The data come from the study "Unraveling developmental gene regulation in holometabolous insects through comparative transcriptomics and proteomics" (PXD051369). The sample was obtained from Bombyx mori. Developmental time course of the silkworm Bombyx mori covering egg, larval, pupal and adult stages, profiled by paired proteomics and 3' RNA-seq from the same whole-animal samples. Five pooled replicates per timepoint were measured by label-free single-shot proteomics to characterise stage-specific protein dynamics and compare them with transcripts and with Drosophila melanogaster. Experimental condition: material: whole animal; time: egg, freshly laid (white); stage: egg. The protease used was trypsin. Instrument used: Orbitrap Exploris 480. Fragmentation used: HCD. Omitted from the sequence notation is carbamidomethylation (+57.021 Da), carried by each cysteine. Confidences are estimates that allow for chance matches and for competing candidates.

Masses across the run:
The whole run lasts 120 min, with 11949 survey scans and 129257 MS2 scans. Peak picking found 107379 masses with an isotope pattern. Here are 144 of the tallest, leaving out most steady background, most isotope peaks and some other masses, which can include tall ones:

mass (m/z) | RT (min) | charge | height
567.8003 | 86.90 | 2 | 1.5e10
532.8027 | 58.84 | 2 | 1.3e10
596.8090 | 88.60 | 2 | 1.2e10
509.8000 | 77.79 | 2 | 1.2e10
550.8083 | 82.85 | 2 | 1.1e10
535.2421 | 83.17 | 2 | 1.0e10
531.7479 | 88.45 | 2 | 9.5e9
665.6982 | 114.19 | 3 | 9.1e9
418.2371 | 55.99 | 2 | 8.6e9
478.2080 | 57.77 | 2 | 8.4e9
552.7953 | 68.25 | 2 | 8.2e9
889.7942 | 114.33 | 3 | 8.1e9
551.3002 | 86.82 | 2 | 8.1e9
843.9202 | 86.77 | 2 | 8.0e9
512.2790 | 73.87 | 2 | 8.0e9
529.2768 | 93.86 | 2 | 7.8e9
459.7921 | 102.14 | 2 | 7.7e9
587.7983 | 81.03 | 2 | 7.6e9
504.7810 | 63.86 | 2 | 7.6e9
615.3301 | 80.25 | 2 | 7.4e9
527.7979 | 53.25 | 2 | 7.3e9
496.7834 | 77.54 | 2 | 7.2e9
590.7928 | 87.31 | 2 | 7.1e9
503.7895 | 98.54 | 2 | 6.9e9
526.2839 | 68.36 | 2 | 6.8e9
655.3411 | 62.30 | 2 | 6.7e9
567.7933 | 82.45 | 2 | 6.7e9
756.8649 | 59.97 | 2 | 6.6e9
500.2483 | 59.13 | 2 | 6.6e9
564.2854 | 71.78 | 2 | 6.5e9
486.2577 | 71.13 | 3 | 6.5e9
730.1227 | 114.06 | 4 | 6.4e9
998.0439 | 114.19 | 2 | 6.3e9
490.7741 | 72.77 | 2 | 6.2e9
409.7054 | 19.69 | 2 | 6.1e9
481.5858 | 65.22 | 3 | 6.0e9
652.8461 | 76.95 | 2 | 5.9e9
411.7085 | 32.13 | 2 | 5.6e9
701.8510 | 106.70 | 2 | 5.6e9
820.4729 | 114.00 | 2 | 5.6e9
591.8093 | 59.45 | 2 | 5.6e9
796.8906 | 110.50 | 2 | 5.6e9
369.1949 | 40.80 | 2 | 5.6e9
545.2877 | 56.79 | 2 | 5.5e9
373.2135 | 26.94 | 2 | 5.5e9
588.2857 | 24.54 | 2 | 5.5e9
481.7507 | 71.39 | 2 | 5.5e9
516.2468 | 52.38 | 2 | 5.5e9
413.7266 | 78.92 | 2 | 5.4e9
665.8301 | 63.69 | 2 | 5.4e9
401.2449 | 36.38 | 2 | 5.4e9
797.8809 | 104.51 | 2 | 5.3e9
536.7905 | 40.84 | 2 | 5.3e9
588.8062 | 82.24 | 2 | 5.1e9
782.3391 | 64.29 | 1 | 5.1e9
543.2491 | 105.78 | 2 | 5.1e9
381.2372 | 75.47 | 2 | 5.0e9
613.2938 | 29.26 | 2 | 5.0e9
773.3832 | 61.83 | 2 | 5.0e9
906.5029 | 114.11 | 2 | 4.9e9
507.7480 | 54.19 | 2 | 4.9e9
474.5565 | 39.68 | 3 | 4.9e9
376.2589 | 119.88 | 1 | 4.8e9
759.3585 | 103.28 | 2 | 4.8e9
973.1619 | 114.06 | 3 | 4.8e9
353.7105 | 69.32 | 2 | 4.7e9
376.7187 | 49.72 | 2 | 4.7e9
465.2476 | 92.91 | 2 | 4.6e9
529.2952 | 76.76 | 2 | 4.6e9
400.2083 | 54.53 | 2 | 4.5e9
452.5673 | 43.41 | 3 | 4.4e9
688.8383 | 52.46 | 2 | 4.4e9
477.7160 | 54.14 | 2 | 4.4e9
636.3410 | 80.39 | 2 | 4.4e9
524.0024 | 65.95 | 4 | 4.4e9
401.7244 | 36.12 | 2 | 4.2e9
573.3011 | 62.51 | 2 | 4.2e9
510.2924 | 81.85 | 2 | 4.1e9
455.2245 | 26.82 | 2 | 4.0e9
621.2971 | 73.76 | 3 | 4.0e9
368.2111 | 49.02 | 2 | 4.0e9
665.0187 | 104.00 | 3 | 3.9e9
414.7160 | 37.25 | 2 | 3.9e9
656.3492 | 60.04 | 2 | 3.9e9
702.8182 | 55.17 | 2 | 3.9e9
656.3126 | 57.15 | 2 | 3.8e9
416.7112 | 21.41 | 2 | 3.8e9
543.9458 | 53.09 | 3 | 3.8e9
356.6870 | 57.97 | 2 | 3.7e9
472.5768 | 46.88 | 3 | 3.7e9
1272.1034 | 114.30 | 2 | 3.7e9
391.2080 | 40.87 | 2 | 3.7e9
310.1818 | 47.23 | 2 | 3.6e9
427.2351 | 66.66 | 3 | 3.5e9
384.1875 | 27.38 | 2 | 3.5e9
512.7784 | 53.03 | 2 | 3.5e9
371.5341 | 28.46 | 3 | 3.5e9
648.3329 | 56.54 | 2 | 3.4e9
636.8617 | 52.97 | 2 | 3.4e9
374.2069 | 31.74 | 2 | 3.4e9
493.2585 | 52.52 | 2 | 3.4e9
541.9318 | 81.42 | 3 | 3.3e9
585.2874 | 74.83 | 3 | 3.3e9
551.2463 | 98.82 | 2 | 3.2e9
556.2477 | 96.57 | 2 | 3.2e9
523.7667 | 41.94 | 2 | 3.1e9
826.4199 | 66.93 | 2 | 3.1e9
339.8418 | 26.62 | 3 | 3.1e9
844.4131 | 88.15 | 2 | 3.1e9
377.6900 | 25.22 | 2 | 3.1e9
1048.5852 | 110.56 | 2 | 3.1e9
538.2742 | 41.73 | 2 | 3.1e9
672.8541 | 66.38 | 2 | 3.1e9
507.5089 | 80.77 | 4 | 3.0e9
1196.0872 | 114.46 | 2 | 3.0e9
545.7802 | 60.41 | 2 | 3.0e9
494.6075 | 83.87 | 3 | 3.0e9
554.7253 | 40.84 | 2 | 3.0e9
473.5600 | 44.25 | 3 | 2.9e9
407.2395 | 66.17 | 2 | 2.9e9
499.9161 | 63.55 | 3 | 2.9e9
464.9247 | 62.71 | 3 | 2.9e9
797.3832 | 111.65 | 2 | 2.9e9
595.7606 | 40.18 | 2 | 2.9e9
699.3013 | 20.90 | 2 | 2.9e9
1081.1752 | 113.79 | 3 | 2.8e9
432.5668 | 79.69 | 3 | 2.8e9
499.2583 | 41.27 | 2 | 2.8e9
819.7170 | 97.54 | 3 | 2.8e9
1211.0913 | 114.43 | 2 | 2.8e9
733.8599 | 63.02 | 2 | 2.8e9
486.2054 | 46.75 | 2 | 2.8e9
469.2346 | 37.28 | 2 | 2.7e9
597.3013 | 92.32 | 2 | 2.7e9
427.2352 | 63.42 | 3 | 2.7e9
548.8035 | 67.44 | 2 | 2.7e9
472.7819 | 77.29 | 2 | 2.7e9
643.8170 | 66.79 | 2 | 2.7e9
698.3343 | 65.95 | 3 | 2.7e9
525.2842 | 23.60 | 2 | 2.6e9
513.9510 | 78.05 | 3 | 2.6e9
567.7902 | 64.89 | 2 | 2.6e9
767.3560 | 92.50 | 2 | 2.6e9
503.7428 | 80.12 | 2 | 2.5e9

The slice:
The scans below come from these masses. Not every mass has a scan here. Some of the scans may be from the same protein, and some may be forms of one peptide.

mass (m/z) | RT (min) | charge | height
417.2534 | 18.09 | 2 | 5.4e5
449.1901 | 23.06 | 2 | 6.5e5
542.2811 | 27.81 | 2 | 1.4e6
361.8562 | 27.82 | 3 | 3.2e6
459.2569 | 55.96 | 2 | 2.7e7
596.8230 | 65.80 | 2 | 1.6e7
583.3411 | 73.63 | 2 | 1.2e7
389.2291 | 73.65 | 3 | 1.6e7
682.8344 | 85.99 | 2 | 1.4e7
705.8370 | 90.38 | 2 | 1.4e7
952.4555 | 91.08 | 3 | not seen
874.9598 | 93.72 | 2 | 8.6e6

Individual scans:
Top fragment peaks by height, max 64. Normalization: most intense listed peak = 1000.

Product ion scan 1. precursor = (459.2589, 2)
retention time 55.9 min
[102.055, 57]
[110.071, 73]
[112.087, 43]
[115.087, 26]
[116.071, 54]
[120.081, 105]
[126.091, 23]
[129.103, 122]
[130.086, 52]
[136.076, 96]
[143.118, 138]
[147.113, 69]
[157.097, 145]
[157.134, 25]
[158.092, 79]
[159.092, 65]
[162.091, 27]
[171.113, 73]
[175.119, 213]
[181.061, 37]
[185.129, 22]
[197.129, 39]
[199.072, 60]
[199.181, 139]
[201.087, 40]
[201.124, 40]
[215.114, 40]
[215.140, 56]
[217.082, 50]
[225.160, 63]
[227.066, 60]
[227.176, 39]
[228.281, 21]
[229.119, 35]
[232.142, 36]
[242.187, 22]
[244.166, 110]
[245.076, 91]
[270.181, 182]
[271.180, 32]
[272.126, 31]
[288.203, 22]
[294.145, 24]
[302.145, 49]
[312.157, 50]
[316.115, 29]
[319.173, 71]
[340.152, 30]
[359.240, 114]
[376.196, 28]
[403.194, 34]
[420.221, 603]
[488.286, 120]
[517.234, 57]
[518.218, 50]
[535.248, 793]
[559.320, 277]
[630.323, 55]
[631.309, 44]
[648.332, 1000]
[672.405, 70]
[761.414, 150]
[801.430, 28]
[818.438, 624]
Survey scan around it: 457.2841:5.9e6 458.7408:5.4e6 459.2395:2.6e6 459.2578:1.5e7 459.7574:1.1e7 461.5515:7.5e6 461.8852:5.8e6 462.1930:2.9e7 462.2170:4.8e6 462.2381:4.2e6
Interpretation: VGILDTSGR
Probability correct: 90%
From: Gem-associated protein 5 (A0A8R2DLY2)
Annotated peaks:
[102.055, 57] ?
[110.071, 73] ?
[112.087, 43] immonium R-NH3
[115.087, 26] ?
[116.071, 54] ?
[120.081, 105] ?
[126.091, 23] ?
[129.103, 122] a(2)
[130.086, 52] ?
[136.076, 96] ?
[143.118, 138] int. GI-CO
[147.113, 69] ?
[157.097, 145] b(2)
[157.134, 25] ?
[158.092, 79] y(1)-NH3
[159.092, 65] ?
[162.091, 27] ?
[171.113, 73] int. GI
[175.119, 213] y(1)
[181.061, 37] ?
[185.129, 22] ?
[197.129, 39] ?
[199.072, 60] int. DT-H2O
[199.181, 139] int. IL-CO
[201.087, 40] ?
[201.124, 40] int. LD-CO
[215.114, 40] y(2)-NH3
[215.140, 56] ?
[217.082, 50] int. DT
[225.160, 63] ?
[227.066, 60] ?
[227.176, 39] int. IL
[228.281, 21] ?
[229.119, 35] int. LD
[232.142, 36] y(2)
[242.187, 22] a(3)
[244.166, 110] ?
[245.076, 91] ?
[270.181, 182] b(3)
[271.180, 32] ?
[272.126, 31] ?
[288.203, 22] ?
[294.145, 24] ?
[302.145, 49] y(3)-NH3
[312.157, 50] ?
[316.115, 29] ?
[319.173, 71] y(3)
[340.152, 30] ?
[359.240, 114] ?
[376.196, 28] ?
[403.194, 34] y(4)-NH3
[420.221, 603] y(4)
[488.286, 120] ?
[517.234, 57] y(5)-H2O
[518.218, 50] y(5)-NH3
[535.248, 793] y(5)
[559.320, 277] ?
[630.323, 55] y(6)-H2O
[631.309, 44] y(6)-NH3
[648.332, 1000] y(6)
[672.405, 70] ?
[761.414, 150] y(7)
[801.430, 28] ?
[818.438, 624] y(8)

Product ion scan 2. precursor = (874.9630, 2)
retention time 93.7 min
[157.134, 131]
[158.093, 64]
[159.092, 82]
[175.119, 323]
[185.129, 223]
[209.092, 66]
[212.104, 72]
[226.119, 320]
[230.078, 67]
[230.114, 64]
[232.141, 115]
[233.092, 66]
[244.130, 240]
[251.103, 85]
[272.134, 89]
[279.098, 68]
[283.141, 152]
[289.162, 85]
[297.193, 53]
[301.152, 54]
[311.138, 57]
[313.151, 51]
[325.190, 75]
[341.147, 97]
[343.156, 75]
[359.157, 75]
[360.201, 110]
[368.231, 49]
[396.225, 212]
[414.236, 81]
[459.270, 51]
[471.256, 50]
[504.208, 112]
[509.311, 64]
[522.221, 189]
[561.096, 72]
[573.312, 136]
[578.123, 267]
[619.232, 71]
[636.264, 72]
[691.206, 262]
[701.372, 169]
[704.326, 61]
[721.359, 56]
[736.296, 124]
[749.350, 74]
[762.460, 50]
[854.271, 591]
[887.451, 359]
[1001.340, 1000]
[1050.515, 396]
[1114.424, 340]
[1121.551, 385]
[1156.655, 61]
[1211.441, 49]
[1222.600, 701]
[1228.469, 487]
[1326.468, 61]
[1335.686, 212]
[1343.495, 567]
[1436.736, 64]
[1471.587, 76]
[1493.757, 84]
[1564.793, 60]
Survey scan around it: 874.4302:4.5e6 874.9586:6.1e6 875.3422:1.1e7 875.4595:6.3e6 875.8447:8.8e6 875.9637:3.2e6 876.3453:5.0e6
Interpretation: LAAGTITAYWQNVQGR
Probability correct: 90%
From: Gem-associated protein 5 (A0A8R2DLY2)
Annotated peaks:
[157.134, 131] a(2)
[158.093, 64] y(1)-NH3
[159.092, 82] immonium W
[175.119, 323] y(1)
[185.129, 223] b(2)
[209.092, 66] ?
[212.104, 72] int. AGT-H2O
[226.119, 320] ?
[230.078, 67] ?
[230.114, 64] int. AGT
[232.141, 115] y(2)
[233.092, 66] ?
[244.130, 240] ?
[251.103, 85] ?
[272.134, 89] ?
[279.098, 68] ?
[283.141, 152] ?
[289.162, 85] ?
[297.193, 53] ?
[301.152, 54] int. AAGT
[311.138, 57] ?
[313.151, 51] ?
[325.190, 75] ?
[341.147, 97] ?
[343.156, 75] ?
[359.157, 75] ?
[360.201, 110] y(3)
[368.231, 49] ?
[396.225, 212] b(5)-H2O
[414.236, 81] b(5)
[459.270, 51] y(4)
[471.256, 50] ?
[504.208, 112] ?
[509.311, 64] b(6)-H2O
[522.221, 189] ?
[561.096, 72] ?
[573.312, 136] y(5)
[578.123, 267] ?
[619.232, 71] ?
[636.264, 72] ?
[691.206, 262] ?
[701.372, 169] y(6)
[704.326, 61] ?
[721.359, 56] ?
[736.296, 124] ?
[749.350, 74] ?
[762.460, 50] ?
[854.271, 591] ?
[887.451, 359] y(7)
[1001.340, 1000] ?
[1050.515, 396] y(8)
[1114.424, 340] ?
[1121.551, 385] y(9)
[1156.655, 61] ?
[1211.441, 49] ?
[1222.600, 701] y(10)
[1228.469, 487] ?
[1326.468, 61] ?
[1335.686, 212] y(11)
[1343.495, 567] ?
[1436.736, 64] y(12)
[1471.587, 76] ?
[1493.757, 84] y(13)
[1564.793, 60] y(14)

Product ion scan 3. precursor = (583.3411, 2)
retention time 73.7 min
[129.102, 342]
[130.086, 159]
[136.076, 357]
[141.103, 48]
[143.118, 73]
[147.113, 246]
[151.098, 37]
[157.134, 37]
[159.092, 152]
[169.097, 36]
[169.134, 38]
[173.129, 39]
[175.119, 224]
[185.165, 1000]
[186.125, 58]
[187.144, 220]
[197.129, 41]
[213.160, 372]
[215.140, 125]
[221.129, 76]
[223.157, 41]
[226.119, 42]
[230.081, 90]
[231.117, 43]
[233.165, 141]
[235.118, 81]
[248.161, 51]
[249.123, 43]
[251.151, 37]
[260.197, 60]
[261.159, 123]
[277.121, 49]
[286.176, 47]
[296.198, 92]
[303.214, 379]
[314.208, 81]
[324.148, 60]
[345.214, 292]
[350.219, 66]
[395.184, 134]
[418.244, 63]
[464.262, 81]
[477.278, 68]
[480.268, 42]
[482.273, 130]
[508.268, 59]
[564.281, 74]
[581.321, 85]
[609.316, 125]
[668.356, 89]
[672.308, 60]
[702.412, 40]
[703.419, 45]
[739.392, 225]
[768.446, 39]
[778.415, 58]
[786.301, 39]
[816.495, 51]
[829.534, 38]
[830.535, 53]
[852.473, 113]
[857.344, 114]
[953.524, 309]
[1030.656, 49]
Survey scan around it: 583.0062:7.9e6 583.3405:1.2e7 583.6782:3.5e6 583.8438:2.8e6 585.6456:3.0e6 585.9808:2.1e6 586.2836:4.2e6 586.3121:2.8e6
Interpretation: VLTLAWHPTK
Probability correct: 99%
From: Gem-associated protein 5 (A0A8R2DLY2)
Annotated peaks:
[129.102, 342] y(1)-H2O
[130.086, 159] y(1)-NH3
[136.076, 357] ?
[141.103, 48] ?
[143.118, 73] ?
[147.113, 246] y(1)
[151.098, 37] ?
[157.134, 37] ?
[159.092, 152] immonium W
[169.097, 36] ?
[169.134, 38] ?
[173.129, 39] ?
[175.119, 224] ?
[185.165, 1000] a(2)
[186.125, 58] ?
[187.144, 220] int. LT-CO
[197.129, 41] int. LT-H2O
[213.160, 372] b(2)
[215.140, 125] int. LT
[221.129, 76] ?
[223.157, 41] ?
[226.119, 42] ?
[230.081, 90] ?
[231.117, 43] ?
[233.165, 141] ?
[235.118, 81] int. HP
[248.161, 51] y(2)
[249.123, 43] ?
[251.151, 37] ?
[260.197, 60] ?
[261.159, 123] ?
[277.121, 49] ?
[286.176, 47] int. TLA
[296.198, 92] b(3)-H2O
[303.214, 379] ?
[314.208, 81] b(3)
[324.148, 60] int. WH
[345.214, 292] y(3)
[350.219, 66] ?
[395.184, 134] int. AWH
[418.244, 63] ?
[464.262, 81] y(4)-H2O
[477.278, 68] ?
[480.268, 42] ?
[482.273, 130] y(4)
[508.268, 59] int. LAWH
[564.281, 74] ?
[581.321, 85] ?
[609.316, 125] ?
[668.356, 89] y(5)
[672.308, 60] ?
[702.412, 40] ?
[703.419, 45] ?
[739.392, 225] y(6)
[768.446, 39] ?
[778.415, 58] ?
[786.301, 39] ?
[816.495, 51] ?
[829.534, 38] ?
[830.535, 53] ?
[852.473, 113] y(7)
[857.344, 114] ?
[953.524, 309] y(8)
[1030.656, 49] ?

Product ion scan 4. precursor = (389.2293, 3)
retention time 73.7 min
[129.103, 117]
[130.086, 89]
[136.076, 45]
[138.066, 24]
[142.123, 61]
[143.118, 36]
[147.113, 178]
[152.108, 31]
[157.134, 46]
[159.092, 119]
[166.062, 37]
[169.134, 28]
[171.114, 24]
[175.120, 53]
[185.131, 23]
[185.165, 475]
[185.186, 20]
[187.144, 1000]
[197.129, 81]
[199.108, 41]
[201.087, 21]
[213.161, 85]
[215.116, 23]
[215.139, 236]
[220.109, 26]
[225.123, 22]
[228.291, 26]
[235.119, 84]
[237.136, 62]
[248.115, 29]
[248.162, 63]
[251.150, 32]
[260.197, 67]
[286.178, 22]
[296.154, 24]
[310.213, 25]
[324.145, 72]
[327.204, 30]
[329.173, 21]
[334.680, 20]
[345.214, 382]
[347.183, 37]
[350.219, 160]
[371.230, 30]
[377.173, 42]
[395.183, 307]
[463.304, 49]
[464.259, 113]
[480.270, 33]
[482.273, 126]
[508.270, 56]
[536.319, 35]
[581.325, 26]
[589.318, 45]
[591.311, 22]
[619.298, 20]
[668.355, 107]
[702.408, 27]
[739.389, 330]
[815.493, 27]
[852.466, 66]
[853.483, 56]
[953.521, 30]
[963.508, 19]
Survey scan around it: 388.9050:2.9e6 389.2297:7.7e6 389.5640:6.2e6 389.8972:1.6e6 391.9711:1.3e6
The same neutral mass as scan 3, at another charge and at about the same time. Recurring here: that scan's y(1), y(2), y(3), y(4), y(5), y(6), y(7) and y(8).
Interpretation: VLTLAWHPTK
Probability correct: 99%
From: Gem-associated protein 5 (A0A8R2DLY2)
Annotated peaks:
[129.103, 117] y(1)-H2O
[130.086, 89] y(1)-NH3
[136.076, 45] ?
[138.066, 24] ?
[142.123, 61] ?
[143.118, 36] ?
[147.113, 178] y(1)
[152.108, 31] ?
[157.134, 46] ?
[159.092, 119] immonium W
[166.062, 37] ?
[169.134, 28] ?
[171.114, 24] ?
[175.120, 53] ?
[185.131, 23] ?
[185.165, 475] a(2)
[185.186, 20] ?
[187.144, 1000] ?
[197.129, 81] ?
[199.108, 41] ?
[201.087, 21] ?
[213.161, 85] b(2)
[215.116, 23] ?
[215.139, 236] ?
[220.109, 26] ?
[225.123, 22] ?
[228.291, 26] ?
[235.119, 84] ?
[237.136, 62] ?
[248.115, 29] ?
[248.162, 63] y(2)
[251.150, 32] ?
[260.197, 67] ?
[286.178, 22] int. TLA
[296.154, 24] ?
[310.213, 25] ?
[324.145, 72] ?
[327.204, 30] y(3)-H2O
[329.173, 21] ?
[334.680, 20] y(5)++
[345.214, 382] y(3)
[347.183, 37] ?
[350.219, 160] ?
[371.230, 30] ?
[377.173, 42] ?
[395.183, 307] int. AWH
[463.304, 49] ?
[464.259, 113] y(4)-H2O
[480.270, 33] ?
[482.273, 126] y(4)
[508.270, 56] int. LAWH
[536.319, 35] ?
[581.325, 26] ?
[589.318, 45] ?
[591.311, 22] ?
[619.298, 20] ?
[668.355, 107] y(5)
[702.408, 27] ?
[739.389, 330] y(6)
[815.493, 27] ?
[852.466, 66] y(7)
[853.483, 56] ?
[953.521, 30] y(8)
[963.508, 19] ?
Probably mixed in: LVHILAEELK [z=3] - y(2) 260.197, b(3) 350.219, b(4) 463.304, y(5) 589.318, y(6) 702.408, y(7) 815.493

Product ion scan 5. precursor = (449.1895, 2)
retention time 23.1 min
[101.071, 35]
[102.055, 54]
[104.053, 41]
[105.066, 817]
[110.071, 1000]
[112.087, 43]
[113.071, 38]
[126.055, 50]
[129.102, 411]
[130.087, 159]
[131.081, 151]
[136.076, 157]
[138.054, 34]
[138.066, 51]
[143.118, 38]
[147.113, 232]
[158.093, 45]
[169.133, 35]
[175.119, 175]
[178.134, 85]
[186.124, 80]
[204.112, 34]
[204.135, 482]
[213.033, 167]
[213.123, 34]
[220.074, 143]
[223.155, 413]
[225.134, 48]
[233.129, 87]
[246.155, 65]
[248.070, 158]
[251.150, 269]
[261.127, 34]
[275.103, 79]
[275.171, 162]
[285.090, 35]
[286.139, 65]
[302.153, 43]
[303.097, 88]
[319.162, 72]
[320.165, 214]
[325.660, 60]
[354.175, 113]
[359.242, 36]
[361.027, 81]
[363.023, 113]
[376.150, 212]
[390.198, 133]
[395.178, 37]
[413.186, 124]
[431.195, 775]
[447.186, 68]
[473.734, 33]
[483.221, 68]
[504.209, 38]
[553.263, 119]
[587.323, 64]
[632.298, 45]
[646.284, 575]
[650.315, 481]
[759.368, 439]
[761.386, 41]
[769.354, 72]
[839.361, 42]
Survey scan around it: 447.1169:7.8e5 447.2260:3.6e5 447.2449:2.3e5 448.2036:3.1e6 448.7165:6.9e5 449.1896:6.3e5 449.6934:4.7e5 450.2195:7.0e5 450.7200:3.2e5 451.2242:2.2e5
Interpretation: SCPYDAGK
Probability correct: 90%
From: Gem-associated protein 5 (A0A8R2DLY2)
Annotated peaks:
[101.071, 35] ?
[102.055, 54] ?
[104.053, 41] ?
[105.066, 817] ?
[110.071, 1000] ?
[112.087, 43] ?
[113.071, 38] ?
[126.055, 50] ?
[129.102, 411] y(1)-H2O
[130.087, 159] y(1)-NH3
[131.081, 151] ?
[136.076, 157] immonium Y
[138.054, 34] ?
[138.066, 51] ?
[143.118, 38] ?
[147.113, 232] y(1)
[158.093, 45] ?
[169.133, 35] ?
[175.119, 175] ?
[178.134, 85] ?
[186.124, 80] y(2)-H2O
[204.112, 34] ?
[204.135, 482] y(2)
[213.033, 167] ?
[213.123, 34] ?
[220.074, 143] a(2)
[223.155, 413] ?
[225.134, 48] ?
[233.129, 87] ?
[246.155, 65] ?
[248.070, 158] b(2)
[251.150, 269] ?
[261.127, 34] ?
[275.103, 79] ?
[275.171, 162] y(3)
[285.090, 35] ?
[286.139, 65] ?
[302.153, 43] ?
[303.097, 88] ?
[319.162, 72] ?
[320.165, 214] ?
[325.660, 60] y(6)++
[354.175, 113] ?
[359.242, 36] ?
[361.027, 81] ?
[363.023, 113] ?
[376.150, 212] int. PYD
[390.198, 133] y(4)
[395.178, 37] ?
[413.186, 124] ?
[431.195, 775] ?
[447.186, 68] int. PYDA
[473.734, 33] ?
[483.221, 68] ?
[504.209, 38] int. PYDAG
[553.263, 119] y(5)
[587.323, 64] ?
[632.298, 45] ?
[646.284, 575] ?
[650.315, 481] y(6)
[759.368, 439] ?
[761.386, 41] ?
[769.354, 72] ?
[839.361, 42] ?

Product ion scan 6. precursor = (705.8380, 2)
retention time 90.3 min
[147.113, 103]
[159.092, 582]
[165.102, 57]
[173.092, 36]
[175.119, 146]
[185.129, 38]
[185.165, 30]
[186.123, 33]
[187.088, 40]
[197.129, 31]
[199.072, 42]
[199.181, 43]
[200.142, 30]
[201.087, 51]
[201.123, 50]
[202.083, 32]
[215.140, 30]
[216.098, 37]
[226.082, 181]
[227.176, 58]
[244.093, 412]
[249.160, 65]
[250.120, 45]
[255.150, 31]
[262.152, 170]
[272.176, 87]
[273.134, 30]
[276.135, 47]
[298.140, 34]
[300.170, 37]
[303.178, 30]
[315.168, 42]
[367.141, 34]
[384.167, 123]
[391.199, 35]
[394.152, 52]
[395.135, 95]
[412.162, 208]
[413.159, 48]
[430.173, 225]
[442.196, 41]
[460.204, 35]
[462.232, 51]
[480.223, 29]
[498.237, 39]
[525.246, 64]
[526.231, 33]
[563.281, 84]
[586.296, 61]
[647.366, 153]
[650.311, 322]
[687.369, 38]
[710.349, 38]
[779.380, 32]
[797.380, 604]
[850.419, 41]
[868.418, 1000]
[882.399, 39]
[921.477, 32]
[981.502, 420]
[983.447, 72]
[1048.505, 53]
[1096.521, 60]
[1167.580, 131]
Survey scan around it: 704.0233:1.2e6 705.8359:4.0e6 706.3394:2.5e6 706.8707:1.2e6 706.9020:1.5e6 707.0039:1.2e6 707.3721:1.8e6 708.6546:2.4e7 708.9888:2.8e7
Interpretation: ENWLAFSTAESR
Probability correct: 99%
From: Gem-associated protein 5 (A0A8R2DLY2)
Annotated peaks:
[147.113, 103] ?
[159.092, 582] immonium W
[165.102, 57] ?
[173.092, 36] int. TA
[175.119, 146] y(1)
[185.129, 38] int. LA
[185.165, 30] ?
[186.123, 33] ?
[187.088, 40] ?
[197.129, 31] ?
[199.072, 42] ?
[199.181, 43] ?
[200.142, 30] ?
[201.087, 51] int. AE
[201.123, 50] ?
[202.083, 32] ?
[215.140, 30] ?
[216.098, 37] a(2)
[226.082, 181] b(2)-H2O
[227.176, 58] ?
[244.093, 412] b(2)
[249.160, 65] ?
[250.120, 45] ?
[255.150, 31] ?
[262.152, 170] y(2)
[272.176, 87] int. WL-CO
[273.134, 30] ?
[276.135, 47] ?
[298.140, 34] ?
[300.170, 37] int. WL
[303.178, 30] ?
[315.168, 42] ?
[367.141, 34] ?
[384.167, 123] ?
[391.199, 35] ?
[394.152, 52] ?
[395.135, 95] ?
[412.162, 208] b(3)-H2O
[413.159, 48] ?
[430.173, 225] b(3)
[442.196, 41] ?
[460.204, 35] ?
[462.232, 51] y(4)
[480.223, 29] ?
[498.237, 39] ?
[525.246, 64] b(4)-H2O
[526.231, 33] b(4)-NH3
[563.281, 84] y(5)
[586.296, 61] ?
[647.366, 153] ?
[650.311, 322] y(6)
[687.369, 38] ?
[710.349, 38] ?
[779.380, 32] ?
[797.380, 604] y(7)
[850.419, 41] ?
[868.418, 1000] y(8)
[882.399, 39] ?
[921.477, 32] ?
[981.502, 420] y(9)
[983.447, 72] ?
[1048.505, 53] ?
[1096.521, 60] ?
[1167.580, 131] y(10)

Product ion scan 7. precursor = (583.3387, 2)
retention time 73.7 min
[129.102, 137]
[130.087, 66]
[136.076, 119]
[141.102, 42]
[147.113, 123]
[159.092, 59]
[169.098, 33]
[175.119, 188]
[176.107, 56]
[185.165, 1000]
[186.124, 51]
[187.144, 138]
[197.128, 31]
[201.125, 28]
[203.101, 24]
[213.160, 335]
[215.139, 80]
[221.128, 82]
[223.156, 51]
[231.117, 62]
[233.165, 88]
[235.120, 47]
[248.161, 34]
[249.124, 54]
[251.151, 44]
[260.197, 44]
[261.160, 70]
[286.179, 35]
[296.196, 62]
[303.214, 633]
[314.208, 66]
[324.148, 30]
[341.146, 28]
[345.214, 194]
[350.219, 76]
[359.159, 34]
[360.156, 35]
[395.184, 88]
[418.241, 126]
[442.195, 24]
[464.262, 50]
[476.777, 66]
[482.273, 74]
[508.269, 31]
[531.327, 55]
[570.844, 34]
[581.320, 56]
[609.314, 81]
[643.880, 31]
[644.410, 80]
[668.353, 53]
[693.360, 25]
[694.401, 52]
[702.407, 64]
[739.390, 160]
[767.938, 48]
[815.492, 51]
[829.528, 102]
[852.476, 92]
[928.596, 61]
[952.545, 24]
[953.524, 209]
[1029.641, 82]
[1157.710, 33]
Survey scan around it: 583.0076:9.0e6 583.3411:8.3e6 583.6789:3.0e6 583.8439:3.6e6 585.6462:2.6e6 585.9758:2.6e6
The same neutral mass as scan 4, in a different charge state and at about the same time. The peaks in common include that scan's y(1), y(2), y(3), y(4), y(5), y(6), y(7) and y(8).
Interpretation: VLTLAWHPTK
Probability correct: 99%
From: Gem-associated protein 5 (A0A8R2DLY2)
Annotated peaks:
[129.102, 137] y(1)-H2O
[130.087, 66] y(1)-NH3
[136.076, 119] ?
[141.102, 42] ?
[147.113, 123] y(1)
[159.092, 59] immonium W
[169.098, 33] ?
[175.119, 188] ?
[176.107, 56] ?
[185.165, 1000] a(2)
[186.124, 51] ?
[187.144, 138] int. LT-CO
[197.128, 31] int. LT-H2O
[201.125, 28] ?
[203.101, 24] ?
[213.160, 335] b(2)
[215.139, 80] int. LT
[221.128, 82] ?
[223.156, 51] ?
[231.117, 62] ?
[233.165, 88] ?
[235.120, 47] int. HP
[248.161, 34] y(2)
[249.124, 54] ?
[251.151, 44] ?
[260.197, 44] ?
[261.160, 70] ?
[286.179, 35] int. TLA
[296.196, 62] b(3)-H2O
[303.214, 633] ?
[314.208, 66] b(3)
[324.148, 30] int. WH
[341.146, 28] ?
[345.214, 194] y(3)
[350.219, 76] ?
[359.159, 34] ?
[360.156, 35] ?
[395.184, 88] int. AWH
[418.241, 126] ?
[442.195, 24] ?
[464.262, 50] y(4)-H2O
[476.777, 66] ?
[482.273, 74] y(4)
[508.269, 31] int. LAWH
[531.327, 55] ?
[570.844, 34] ?
[581.320, 56] ?
[609.314, 81] ?
[643.880, 31] ?
[644.410, 80] ?
[668.353, 53] y(5)
[693.360, 25] ?
[694.401, 52] ?
[702.407, 64] ?
[739.390, 160] y(6)
[767.938, 48] ?
[815.492, 51] ?
[829.528, 102] ?
[852.476, 92] y(7)
[928.596, 61] ?
[952.545, 24] ?
[953.524, 209] y(8)
[1029.641, 82] ?
[1157.710, 33] ?

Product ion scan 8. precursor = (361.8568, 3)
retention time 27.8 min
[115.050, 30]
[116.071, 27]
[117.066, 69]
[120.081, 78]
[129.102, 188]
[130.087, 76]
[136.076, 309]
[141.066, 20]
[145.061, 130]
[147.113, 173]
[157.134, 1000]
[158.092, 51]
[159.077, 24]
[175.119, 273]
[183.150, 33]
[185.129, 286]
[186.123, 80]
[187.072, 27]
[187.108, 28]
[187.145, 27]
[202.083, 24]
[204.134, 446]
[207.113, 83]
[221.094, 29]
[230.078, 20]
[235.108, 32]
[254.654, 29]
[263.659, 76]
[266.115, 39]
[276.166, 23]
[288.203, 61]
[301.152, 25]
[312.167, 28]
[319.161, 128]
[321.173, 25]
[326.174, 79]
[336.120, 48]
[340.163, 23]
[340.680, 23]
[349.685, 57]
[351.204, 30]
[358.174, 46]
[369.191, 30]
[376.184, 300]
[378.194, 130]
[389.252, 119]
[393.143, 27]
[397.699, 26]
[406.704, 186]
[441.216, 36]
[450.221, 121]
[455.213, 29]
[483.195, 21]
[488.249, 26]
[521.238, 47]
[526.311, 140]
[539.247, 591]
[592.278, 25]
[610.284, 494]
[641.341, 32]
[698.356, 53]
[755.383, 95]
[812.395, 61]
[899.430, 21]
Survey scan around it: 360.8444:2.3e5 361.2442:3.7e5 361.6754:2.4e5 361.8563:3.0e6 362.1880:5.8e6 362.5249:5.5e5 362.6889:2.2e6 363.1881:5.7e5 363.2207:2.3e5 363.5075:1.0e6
Interpretation: ALSGGGDHTLR
Probability correct: 99%
From: Gem-associated protein 5 (A0A8R2DLY2)
Annotated peaks:
[115.050, 30] int. GG
[116.071, 27] ?
[117.066, 69] int. SG-CO
[120.081, 78] ?
[129.102, 188] ?
[130.087, 76] ?
[136.076, 309] ?
[141.066, 20] ?
[145.061, 130] int. SG
[147.113, 173] ?
[157.134, 1000] a(2)
[158.092, 51] y(1)-NH3
[159.077, 24] ?
[175.119, 273] y(1)
[183.150, 33] ?
[185.129, 286] b(2)
[186.123, 80] y(3)-H2O++
[187.072, 27] ?
[187.108, 28] ?
[187.145, 27] ?
[202.083, 24] int. SGG
[204.134, 446] ?
[207.113, 83] ?
[221.094, 29] ?
[230.078, 20] int. GGD
[235.108, 32] ?
[254.654, 29] y(4)-H2O++
[263.659, 76] y(4)++
[266.115, 39] ?
[276.166, 23] ?
[288.203, 61] y(2)
[301.152, 25] ?
[312.167, 28] y(5)-H2O++
[319.161, 128] ?
[321.173, 25] y(5)++
[326.174, 79] ?
[336.120, 48] ?
[340.163, 23] ?
[340.680, 23] y(6)-H2O++
[349.685, 57] y(6)++
[351.204, 30] ?
[358.174, 46] ?
[369.191, 30] y(7)-H2O++
[376.184, 300] ?
[378.194, 130] y(7)++
[389.252, 119] y(3)
[393.143, 27] ?
[397.699, 26] y(8)-H2O++
[406.704, 186] y(8)++
[441.216, 36] y(9)-H2O++
[450.221, 121] y(9)++
[455.213, 29] ?
[483.195, 21] ?
[488.249, 26] ?
[521.238, 47] ?
[526.311, 140] y(4)
[539.247, 591] ?
[592.278, 25] ?
[610.284, 494] ?
[641.341, 32] y(5)
[698.356, 53] y(6)
[755.383, 95] y(7)
[812.395, 61] y(8)
[899.430, 21] y(9)

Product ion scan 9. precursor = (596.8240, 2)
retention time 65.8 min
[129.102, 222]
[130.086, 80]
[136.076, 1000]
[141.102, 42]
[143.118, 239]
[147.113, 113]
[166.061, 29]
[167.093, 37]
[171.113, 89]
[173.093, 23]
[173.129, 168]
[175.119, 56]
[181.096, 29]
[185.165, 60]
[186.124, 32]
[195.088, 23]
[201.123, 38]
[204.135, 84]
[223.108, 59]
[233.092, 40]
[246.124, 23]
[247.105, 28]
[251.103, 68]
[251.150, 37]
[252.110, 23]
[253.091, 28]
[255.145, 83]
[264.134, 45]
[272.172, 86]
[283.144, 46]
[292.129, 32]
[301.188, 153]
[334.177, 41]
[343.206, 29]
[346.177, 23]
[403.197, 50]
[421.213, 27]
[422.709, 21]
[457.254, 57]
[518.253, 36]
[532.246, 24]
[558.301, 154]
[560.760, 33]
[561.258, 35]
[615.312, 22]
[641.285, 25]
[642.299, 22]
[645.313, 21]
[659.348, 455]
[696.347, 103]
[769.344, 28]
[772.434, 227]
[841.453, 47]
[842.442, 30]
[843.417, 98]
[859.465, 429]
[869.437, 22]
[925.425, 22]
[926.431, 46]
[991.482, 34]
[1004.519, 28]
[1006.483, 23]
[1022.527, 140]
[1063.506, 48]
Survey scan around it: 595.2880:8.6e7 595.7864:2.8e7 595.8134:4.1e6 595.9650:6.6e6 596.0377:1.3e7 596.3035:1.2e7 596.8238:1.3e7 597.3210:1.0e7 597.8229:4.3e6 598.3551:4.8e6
Interpretation: GLYSLTTNAPR
Probability correct: 90%
From: Gem-associated protein 5 (A0A8R2DLY2)
Annotated peaks:
[129.102, 222] ?
[130.086, 80] ?
[136.076, 1000] immonium Y
[141.102, 42] ?
[143.118, 239] a(2)
[147.113, 113] ?
[166.061, 29] ?
[167.093, 37] ?
[171.113, 89] b(2)
[173.093, 23] ?
[173.129, 168] int. SL-CO
[175.119, 56] y(1)
[181.096, 29] ?
[185.165, 60] ?
[186.124, 32] ?
[195.088, 23] ?
[201.123, 38] int. SL
[204.135, 84] ?
[223.108, 59] int. YS-CO
[233.092, 40] int. YS-H2O
[246.124, 23] ?
[247.105, 28] ?
[251.103, 68] int. YS
[251.150, 37] ?
[252.110, 23] ?
[253.091, 28] ?
[255.145, 83] y(2)-NH3
[264.134, 45] ?
[272.172, 86] y(2)
[283.144, 46] ?
[292.129, 32] ?
[301.188, 153] ?
[334.177, 41] b(3)
[343.206, 29] y(3)
[346.177, 23] ?
[403.197, 50] b(4)-H2O
[421.213, 27] b(4)
[422.709, 21] ?
[457.254, 57] y(4)
[518.253, 36] ?
[532.246, 24] ?
[558.301, 154] y(5)
[560.760, 33] ?
[561.258, 35] ?
[615.312, 22] ?
[641.285, 25] ?
[642.299, 22] ?
[645.313, 21] ?
[659.348, 455] y(6)
[696.347, 103] ?
[769.344, 28] ?
[772.434, 227] y(7)
[841.453, 47] y(8)-H2O
[842.442, 30] y(8)-NH3
[843.417, 98] ?
[859.465, 429] y(8)
[869.437, 22] ?
[925.425, 22] ?
[926.431, 46] ?
[991.482, 34] ?
[1004.519, 28] y(9)-H2O
[1006.483, 23] ?
[1022.527, 140] y(9)
[1063.506, 48] ?

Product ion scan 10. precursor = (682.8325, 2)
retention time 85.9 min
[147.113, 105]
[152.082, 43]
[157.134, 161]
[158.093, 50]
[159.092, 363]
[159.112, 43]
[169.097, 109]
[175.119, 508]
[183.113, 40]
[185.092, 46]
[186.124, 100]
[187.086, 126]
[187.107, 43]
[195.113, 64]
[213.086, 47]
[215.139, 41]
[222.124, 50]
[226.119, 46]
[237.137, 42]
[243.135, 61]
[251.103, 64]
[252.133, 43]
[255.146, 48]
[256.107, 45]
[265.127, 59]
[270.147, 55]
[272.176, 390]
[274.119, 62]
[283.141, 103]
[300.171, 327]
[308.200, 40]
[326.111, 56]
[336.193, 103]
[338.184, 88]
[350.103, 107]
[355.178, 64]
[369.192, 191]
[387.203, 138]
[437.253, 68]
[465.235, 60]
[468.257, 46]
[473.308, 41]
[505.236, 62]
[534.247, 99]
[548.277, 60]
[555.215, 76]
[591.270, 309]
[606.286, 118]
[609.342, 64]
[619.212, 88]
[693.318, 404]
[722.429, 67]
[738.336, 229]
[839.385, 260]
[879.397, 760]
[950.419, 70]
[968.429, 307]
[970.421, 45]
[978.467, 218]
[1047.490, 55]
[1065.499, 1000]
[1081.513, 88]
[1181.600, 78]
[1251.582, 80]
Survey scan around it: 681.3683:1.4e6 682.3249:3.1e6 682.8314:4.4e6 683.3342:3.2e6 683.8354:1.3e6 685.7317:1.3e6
Interpretation: IWSVWSTSQDR
Probability correct: 99%
From: Gem-associated protein 5 (A0A8R2DLY2)
Annotated peaks:
[147.113, 105] ?
[152.082, 43] ?
[157.134, 161] ?
[158.093, 50] y(1)-NH3
[159.092, 363] immonium W
[159.112, 43] int. SV-CO
[169.097, 109] int. SV-H2O
[175.119, 508] y(1)
[183.113, 40] ?
[185.092, 46] ?
[186.124, 100] ?
[187.086, 126] ?
[187.107, 43] int. SV
[195.113, 64] ?
[213.086, 47] ?
[215.139, 41] ?
[222.124, 50] ?
[226.119, 46] ?
[237.137, 42] ?
[243.135, 61] ?
[251.103, 64] ?
[252.133, 43] ?
[255.146, 48] ?
[256.107, 45] int. WS-H2O
[265.127, 59] ?
[270.147, 55] ?
[272.176, 390] a(2)
[274.119, 62] int. WS
[283.141, 103] ?
[300.171, 327] b(2)
[308.200, 40] ?
[326.111, 56] ?
[336.193, 103] ?
[338.184, 88] ?
[350.103, 107] ?
[355.178, 64] ?
[369.192, 191] b(3)-H2O
[387.203, 138] b(3)
[437.253, 68] ?
[465.235, 60] ?
[468.257, 46] b(4)-H2O
[473.308, 41] ?
[505.236, 62] y(4)
[534.247, 99] ?
[548.277, 60] ?
[555.215, 76] ?
[591.270, 309] ?
[606.286, 118] y(5)
[609.342, 64] ?
[619.212, 88] ?
[693.318, 404] y(6)
[722.429, 67] ?
[738.336, 229] ?
[839.385, 260] ?
[879.397, 760] y(7)
[950.419, 70] ?
[968.429, 307] ?
[970.421, 45] ?
[978.467, 218] y(8)
[1047.490, 55] y(9)-H2O
[1065.499, 1000] y(9)
[1081.513, 88] ?
[1181.600, 78] ?
[1251.582, 80] y(10)
Probably mixed in: FYQYIHDQVGHGAFEPGKHLIETFGGAACR [z=5] - y(5) 534.247, y(6) 591.270, y(7) 738.336, y(8) 839.385, y(9) 968.429, y(10) 1081.513

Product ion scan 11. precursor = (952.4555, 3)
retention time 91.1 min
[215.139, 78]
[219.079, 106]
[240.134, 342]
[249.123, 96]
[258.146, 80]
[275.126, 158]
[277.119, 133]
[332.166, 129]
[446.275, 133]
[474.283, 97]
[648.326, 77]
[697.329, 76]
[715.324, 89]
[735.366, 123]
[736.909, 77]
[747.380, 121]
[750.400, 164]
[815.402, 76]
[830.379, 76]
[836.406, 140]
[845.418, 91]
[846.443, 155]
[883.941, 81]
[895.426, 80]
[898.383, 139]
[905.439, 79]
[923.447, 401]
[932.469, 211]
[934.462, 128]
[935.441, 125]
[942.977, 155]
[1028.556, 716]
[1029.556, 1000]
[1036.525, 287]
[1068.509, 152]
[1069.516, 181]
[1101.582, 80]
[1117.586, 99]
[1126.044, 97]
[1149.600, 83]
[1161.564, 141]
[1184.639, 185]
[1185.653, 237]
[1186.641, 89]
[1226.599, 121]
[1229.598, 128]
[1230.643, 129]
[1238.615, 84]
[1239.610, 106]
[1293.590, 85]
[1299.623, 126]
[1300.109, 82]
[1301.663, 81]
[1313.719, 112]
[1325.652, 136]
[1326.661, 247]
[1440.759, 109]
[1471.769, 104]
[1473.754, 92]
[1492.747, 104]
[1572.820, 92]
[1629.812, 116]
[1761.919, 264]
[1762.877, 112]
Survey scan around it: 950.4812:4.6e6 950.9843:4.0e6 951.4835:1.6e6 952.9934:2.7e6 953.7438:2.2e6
Interpretation: GTVFEASWNPHHDDLLLSTSSDATVR
Probability correct: 99%
From: Gem-associated protein 5 (A0A8R2DLY2)
Annotated peaks:
[215.139, 78] ?
[219.079, 106] ?
[240.134, 342] b(3)-H2O
[249.123, 96] ?
[258.146, 80] b(3)
[275.126, 158] ?
[277.119, 133] ?
[332.166, 129] ?
[446.275, 133] y(4)
[474.283, 97] ?
[648.326, 77] y(6)
[697.329, 76] ?
[715.324, 89] ?
[735.366, 123] y(7)
[736.909, 77] ?
[747.380, 121] ?
[750.400, 164] ?
[815.402, 76] y(15)++
[830.379, 76] ?
[836.406, 140] y(8)
[845.418, 91] ?
[846.443, 155] ?
[883.941, 81] y(16)++
[895.426, 80] ?
[898.383, 139] ?
[905.439, 79] y(9)-H2O
[923.447, 401] y(9)
[932.469, 211] y(17)++
[934.462, 128] ?
[935.441, 125] ?
[942.977, 155] ?
[1028.556, 716] ?
[1029.556, 1000] ?
[1036.525, 287] y(10)
[1068.509, 152] ?
[1069.516, 181] ?
[1101.582, 80] ?
[1117.586, 99] ?
[1126.044, 97] y(20)++
[1149.600, 83] y(11)
[1161.564, 141] y(21)++
[1184.639, 185] ?
[1185.653, 237] ?
[1186.641, 89] ?
[1226.599, 121] ?
[1229.598, 128] ?
[1230.643, 129] ?
[1238.615, 84] ?
[1239.610, 106] ?
[1293.590, 85] ?
[1299.623, 126] y(23)++
[1300.109, 82] ?
[1301.663, 81] ?
[1313.719, 112] ?
[1325.652, 136] ?
[1326.661, 247] ?
[1440.759, 109] ?
[1471.769, 104] ?
[1473.754, 92] ?
[1492.747, 104] y(14)
[1572.820, 92] ?
[1629.812, 116] y(15)
[1761.919, 264] ?
[1762.877, 112] ?

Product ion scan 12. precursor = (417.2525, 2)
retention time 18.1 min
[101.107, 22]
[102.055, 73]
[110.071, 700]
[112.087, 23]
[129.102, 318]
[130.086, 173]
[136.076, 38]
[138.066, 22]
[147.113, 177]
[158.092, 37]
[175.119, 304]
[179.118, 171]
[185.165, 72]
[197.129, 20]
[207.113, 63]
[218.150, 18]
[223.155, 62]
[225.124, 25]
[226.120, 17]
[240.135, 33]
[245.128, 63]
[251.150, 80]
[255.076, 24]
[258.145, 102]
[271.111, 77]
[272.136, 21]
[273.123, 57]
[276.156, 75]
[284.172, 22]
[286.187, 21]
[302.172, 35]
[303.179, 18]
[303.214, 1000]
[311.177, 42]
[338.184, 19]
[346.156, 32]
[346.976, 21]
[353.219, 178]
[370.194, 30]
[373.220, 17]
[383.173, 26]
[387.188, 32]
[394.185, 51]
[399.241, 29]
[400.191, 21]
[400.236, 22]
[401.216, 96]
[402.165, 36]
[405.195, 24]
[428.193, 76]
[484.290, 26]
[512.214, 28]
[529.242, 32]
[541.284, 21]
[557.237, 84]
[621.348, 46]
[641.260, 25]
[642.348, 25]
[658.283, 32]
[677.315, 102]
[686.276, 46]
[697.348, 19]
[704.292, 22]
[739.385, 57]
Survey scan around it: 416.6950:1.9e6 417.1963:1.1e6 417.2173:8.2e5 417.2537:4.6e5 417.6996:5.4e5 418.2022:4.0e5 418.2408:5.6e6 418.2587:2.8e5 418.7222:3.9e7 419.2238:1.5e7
Interpretation: IVHSLHK
Probability correct: 98%
From: Gem-associated protein 5 (A0A8R2DLY2)
Annotated peaks:
[101.107, 22] immonium K
[102.055, 73] ?
[110.071, 700] immonium H
[112.087, 23] ?
[129.102, 318] y(1)-H2O
[130.086, 173] y(1)-NH3
[136.076, 38] ?
[138.066, 22] ?
[147.113, 177] y(1)
[158.092, 37] ?
[175.119, 304] ?
[179.118, 171] ?
[185.165, 72] a(2)
[197.129, 20] ?
[207.113, 63] ?
[218.150, 18] ?
[223.155, 62] ?
[225.124, 25] ?
[226.120, 17] ?
[240.135, 33] ?
[245.128, 63] ?
[251.150, 80] ?
[255.076, 24] ?
[258.145, 102] ?
[271.111, 77] ?
[272.136, 21] ?
[273.123, 57] ?
[276.156, 75] ?
[284.172, 22] y(2)
[286.187, 21] ?
[302.172, 35] y(5)-H2O++
[303.179, 18] ?
[303.214, 1000] ?
[311.177, 42] y(5)++
[338.184, 19] int. HSL
[346.156, 32] ?
[346.976, 21] ?
[353.219, 178] ?
[370.194, 30] ?
[373.220, 17] ?
[383.173, 26] ?
[387.188, 32] ?
[394.185, 51] ?
[399.241, 29] ?
[400.191, 21] ?
[400.236, 22] ?
[401.216, 96] ?
[402.165, 36] ?
[405.195, 24] ?
[428.193, 76] ?
[484.290, 26] y(4)
[512.214, 28] ?
[529.242, 32] ?
[541.284, 21] ?
[557.237, 84] ?
[621.348, 46] y(5)
[641.260, 25] ?
[642.348, 25] ?
[658.283, 32] ?
[677.315, 102] ?
[686.276, 46] ?
[697.348, 19] ?
[704.292, 22] ?
[739.385, 57] ?

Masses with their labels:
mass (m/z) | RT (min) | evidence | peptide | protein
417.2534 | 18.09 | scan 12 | IVHSLHK | Gem-associated protein 5 (A0A8R2DLY2)
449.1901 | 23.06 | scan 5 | SCPYDAGK | Gem-associated protein 5 (A0A8R2DLY2)
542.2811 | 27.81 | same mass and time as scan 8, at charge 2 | ALSGGGDHTLR | Gem-associated protein 5 (A0A8R2DLY2)
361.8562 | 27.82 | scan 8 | ALSGGGDHTLR | Gem-associated protein 5 (A0A8R2DLY2)
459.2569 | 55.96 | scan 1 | VGILDTSGR | Gem-associated protein 5 (A0A8R2DLY2)
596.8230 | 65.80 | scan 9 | GLYSLTTNAPR | Gem-associated protein 5 (A0A8R2DLY2)
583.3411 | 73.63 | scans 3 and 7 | VLTLAWHPTK | Gem-associated protein 5 (A0A8R2DLY2)
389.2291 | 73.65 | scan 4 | VLTLAWHPTK | Gem-associated protein 5 (A0A8R2DLY2)
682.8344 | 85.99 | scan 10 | IWSVWSTSQDR | Gem-associated protein 5 (A0A8R2DLY2)
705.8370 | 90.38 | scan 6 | ENWLAFSTAESR | Gem-associated protein 5 (A0A8R2DLY2)
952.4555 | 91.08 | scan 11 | GTVFEASWNPHHDDLLLSTSSDATVR | Gem-associated protein 5 (A0A8R2DLY2)
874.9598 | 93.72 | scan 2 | LAAGTITAYWQNVQGR | Gem-associated protein 5 (A0A8R2DLY2)

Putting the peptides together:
- Scans 1, 2, 3, 4, 5, 6, 7, 8, 9, 10, 11 and 12: 10 peptides of Gem-associated protein 5 (A0A8R2DLY2). These scans cover residues 458-464, 466-476, 486-496, 524-531, 556-602, 760-785 and 821-831 of its 1226 residues.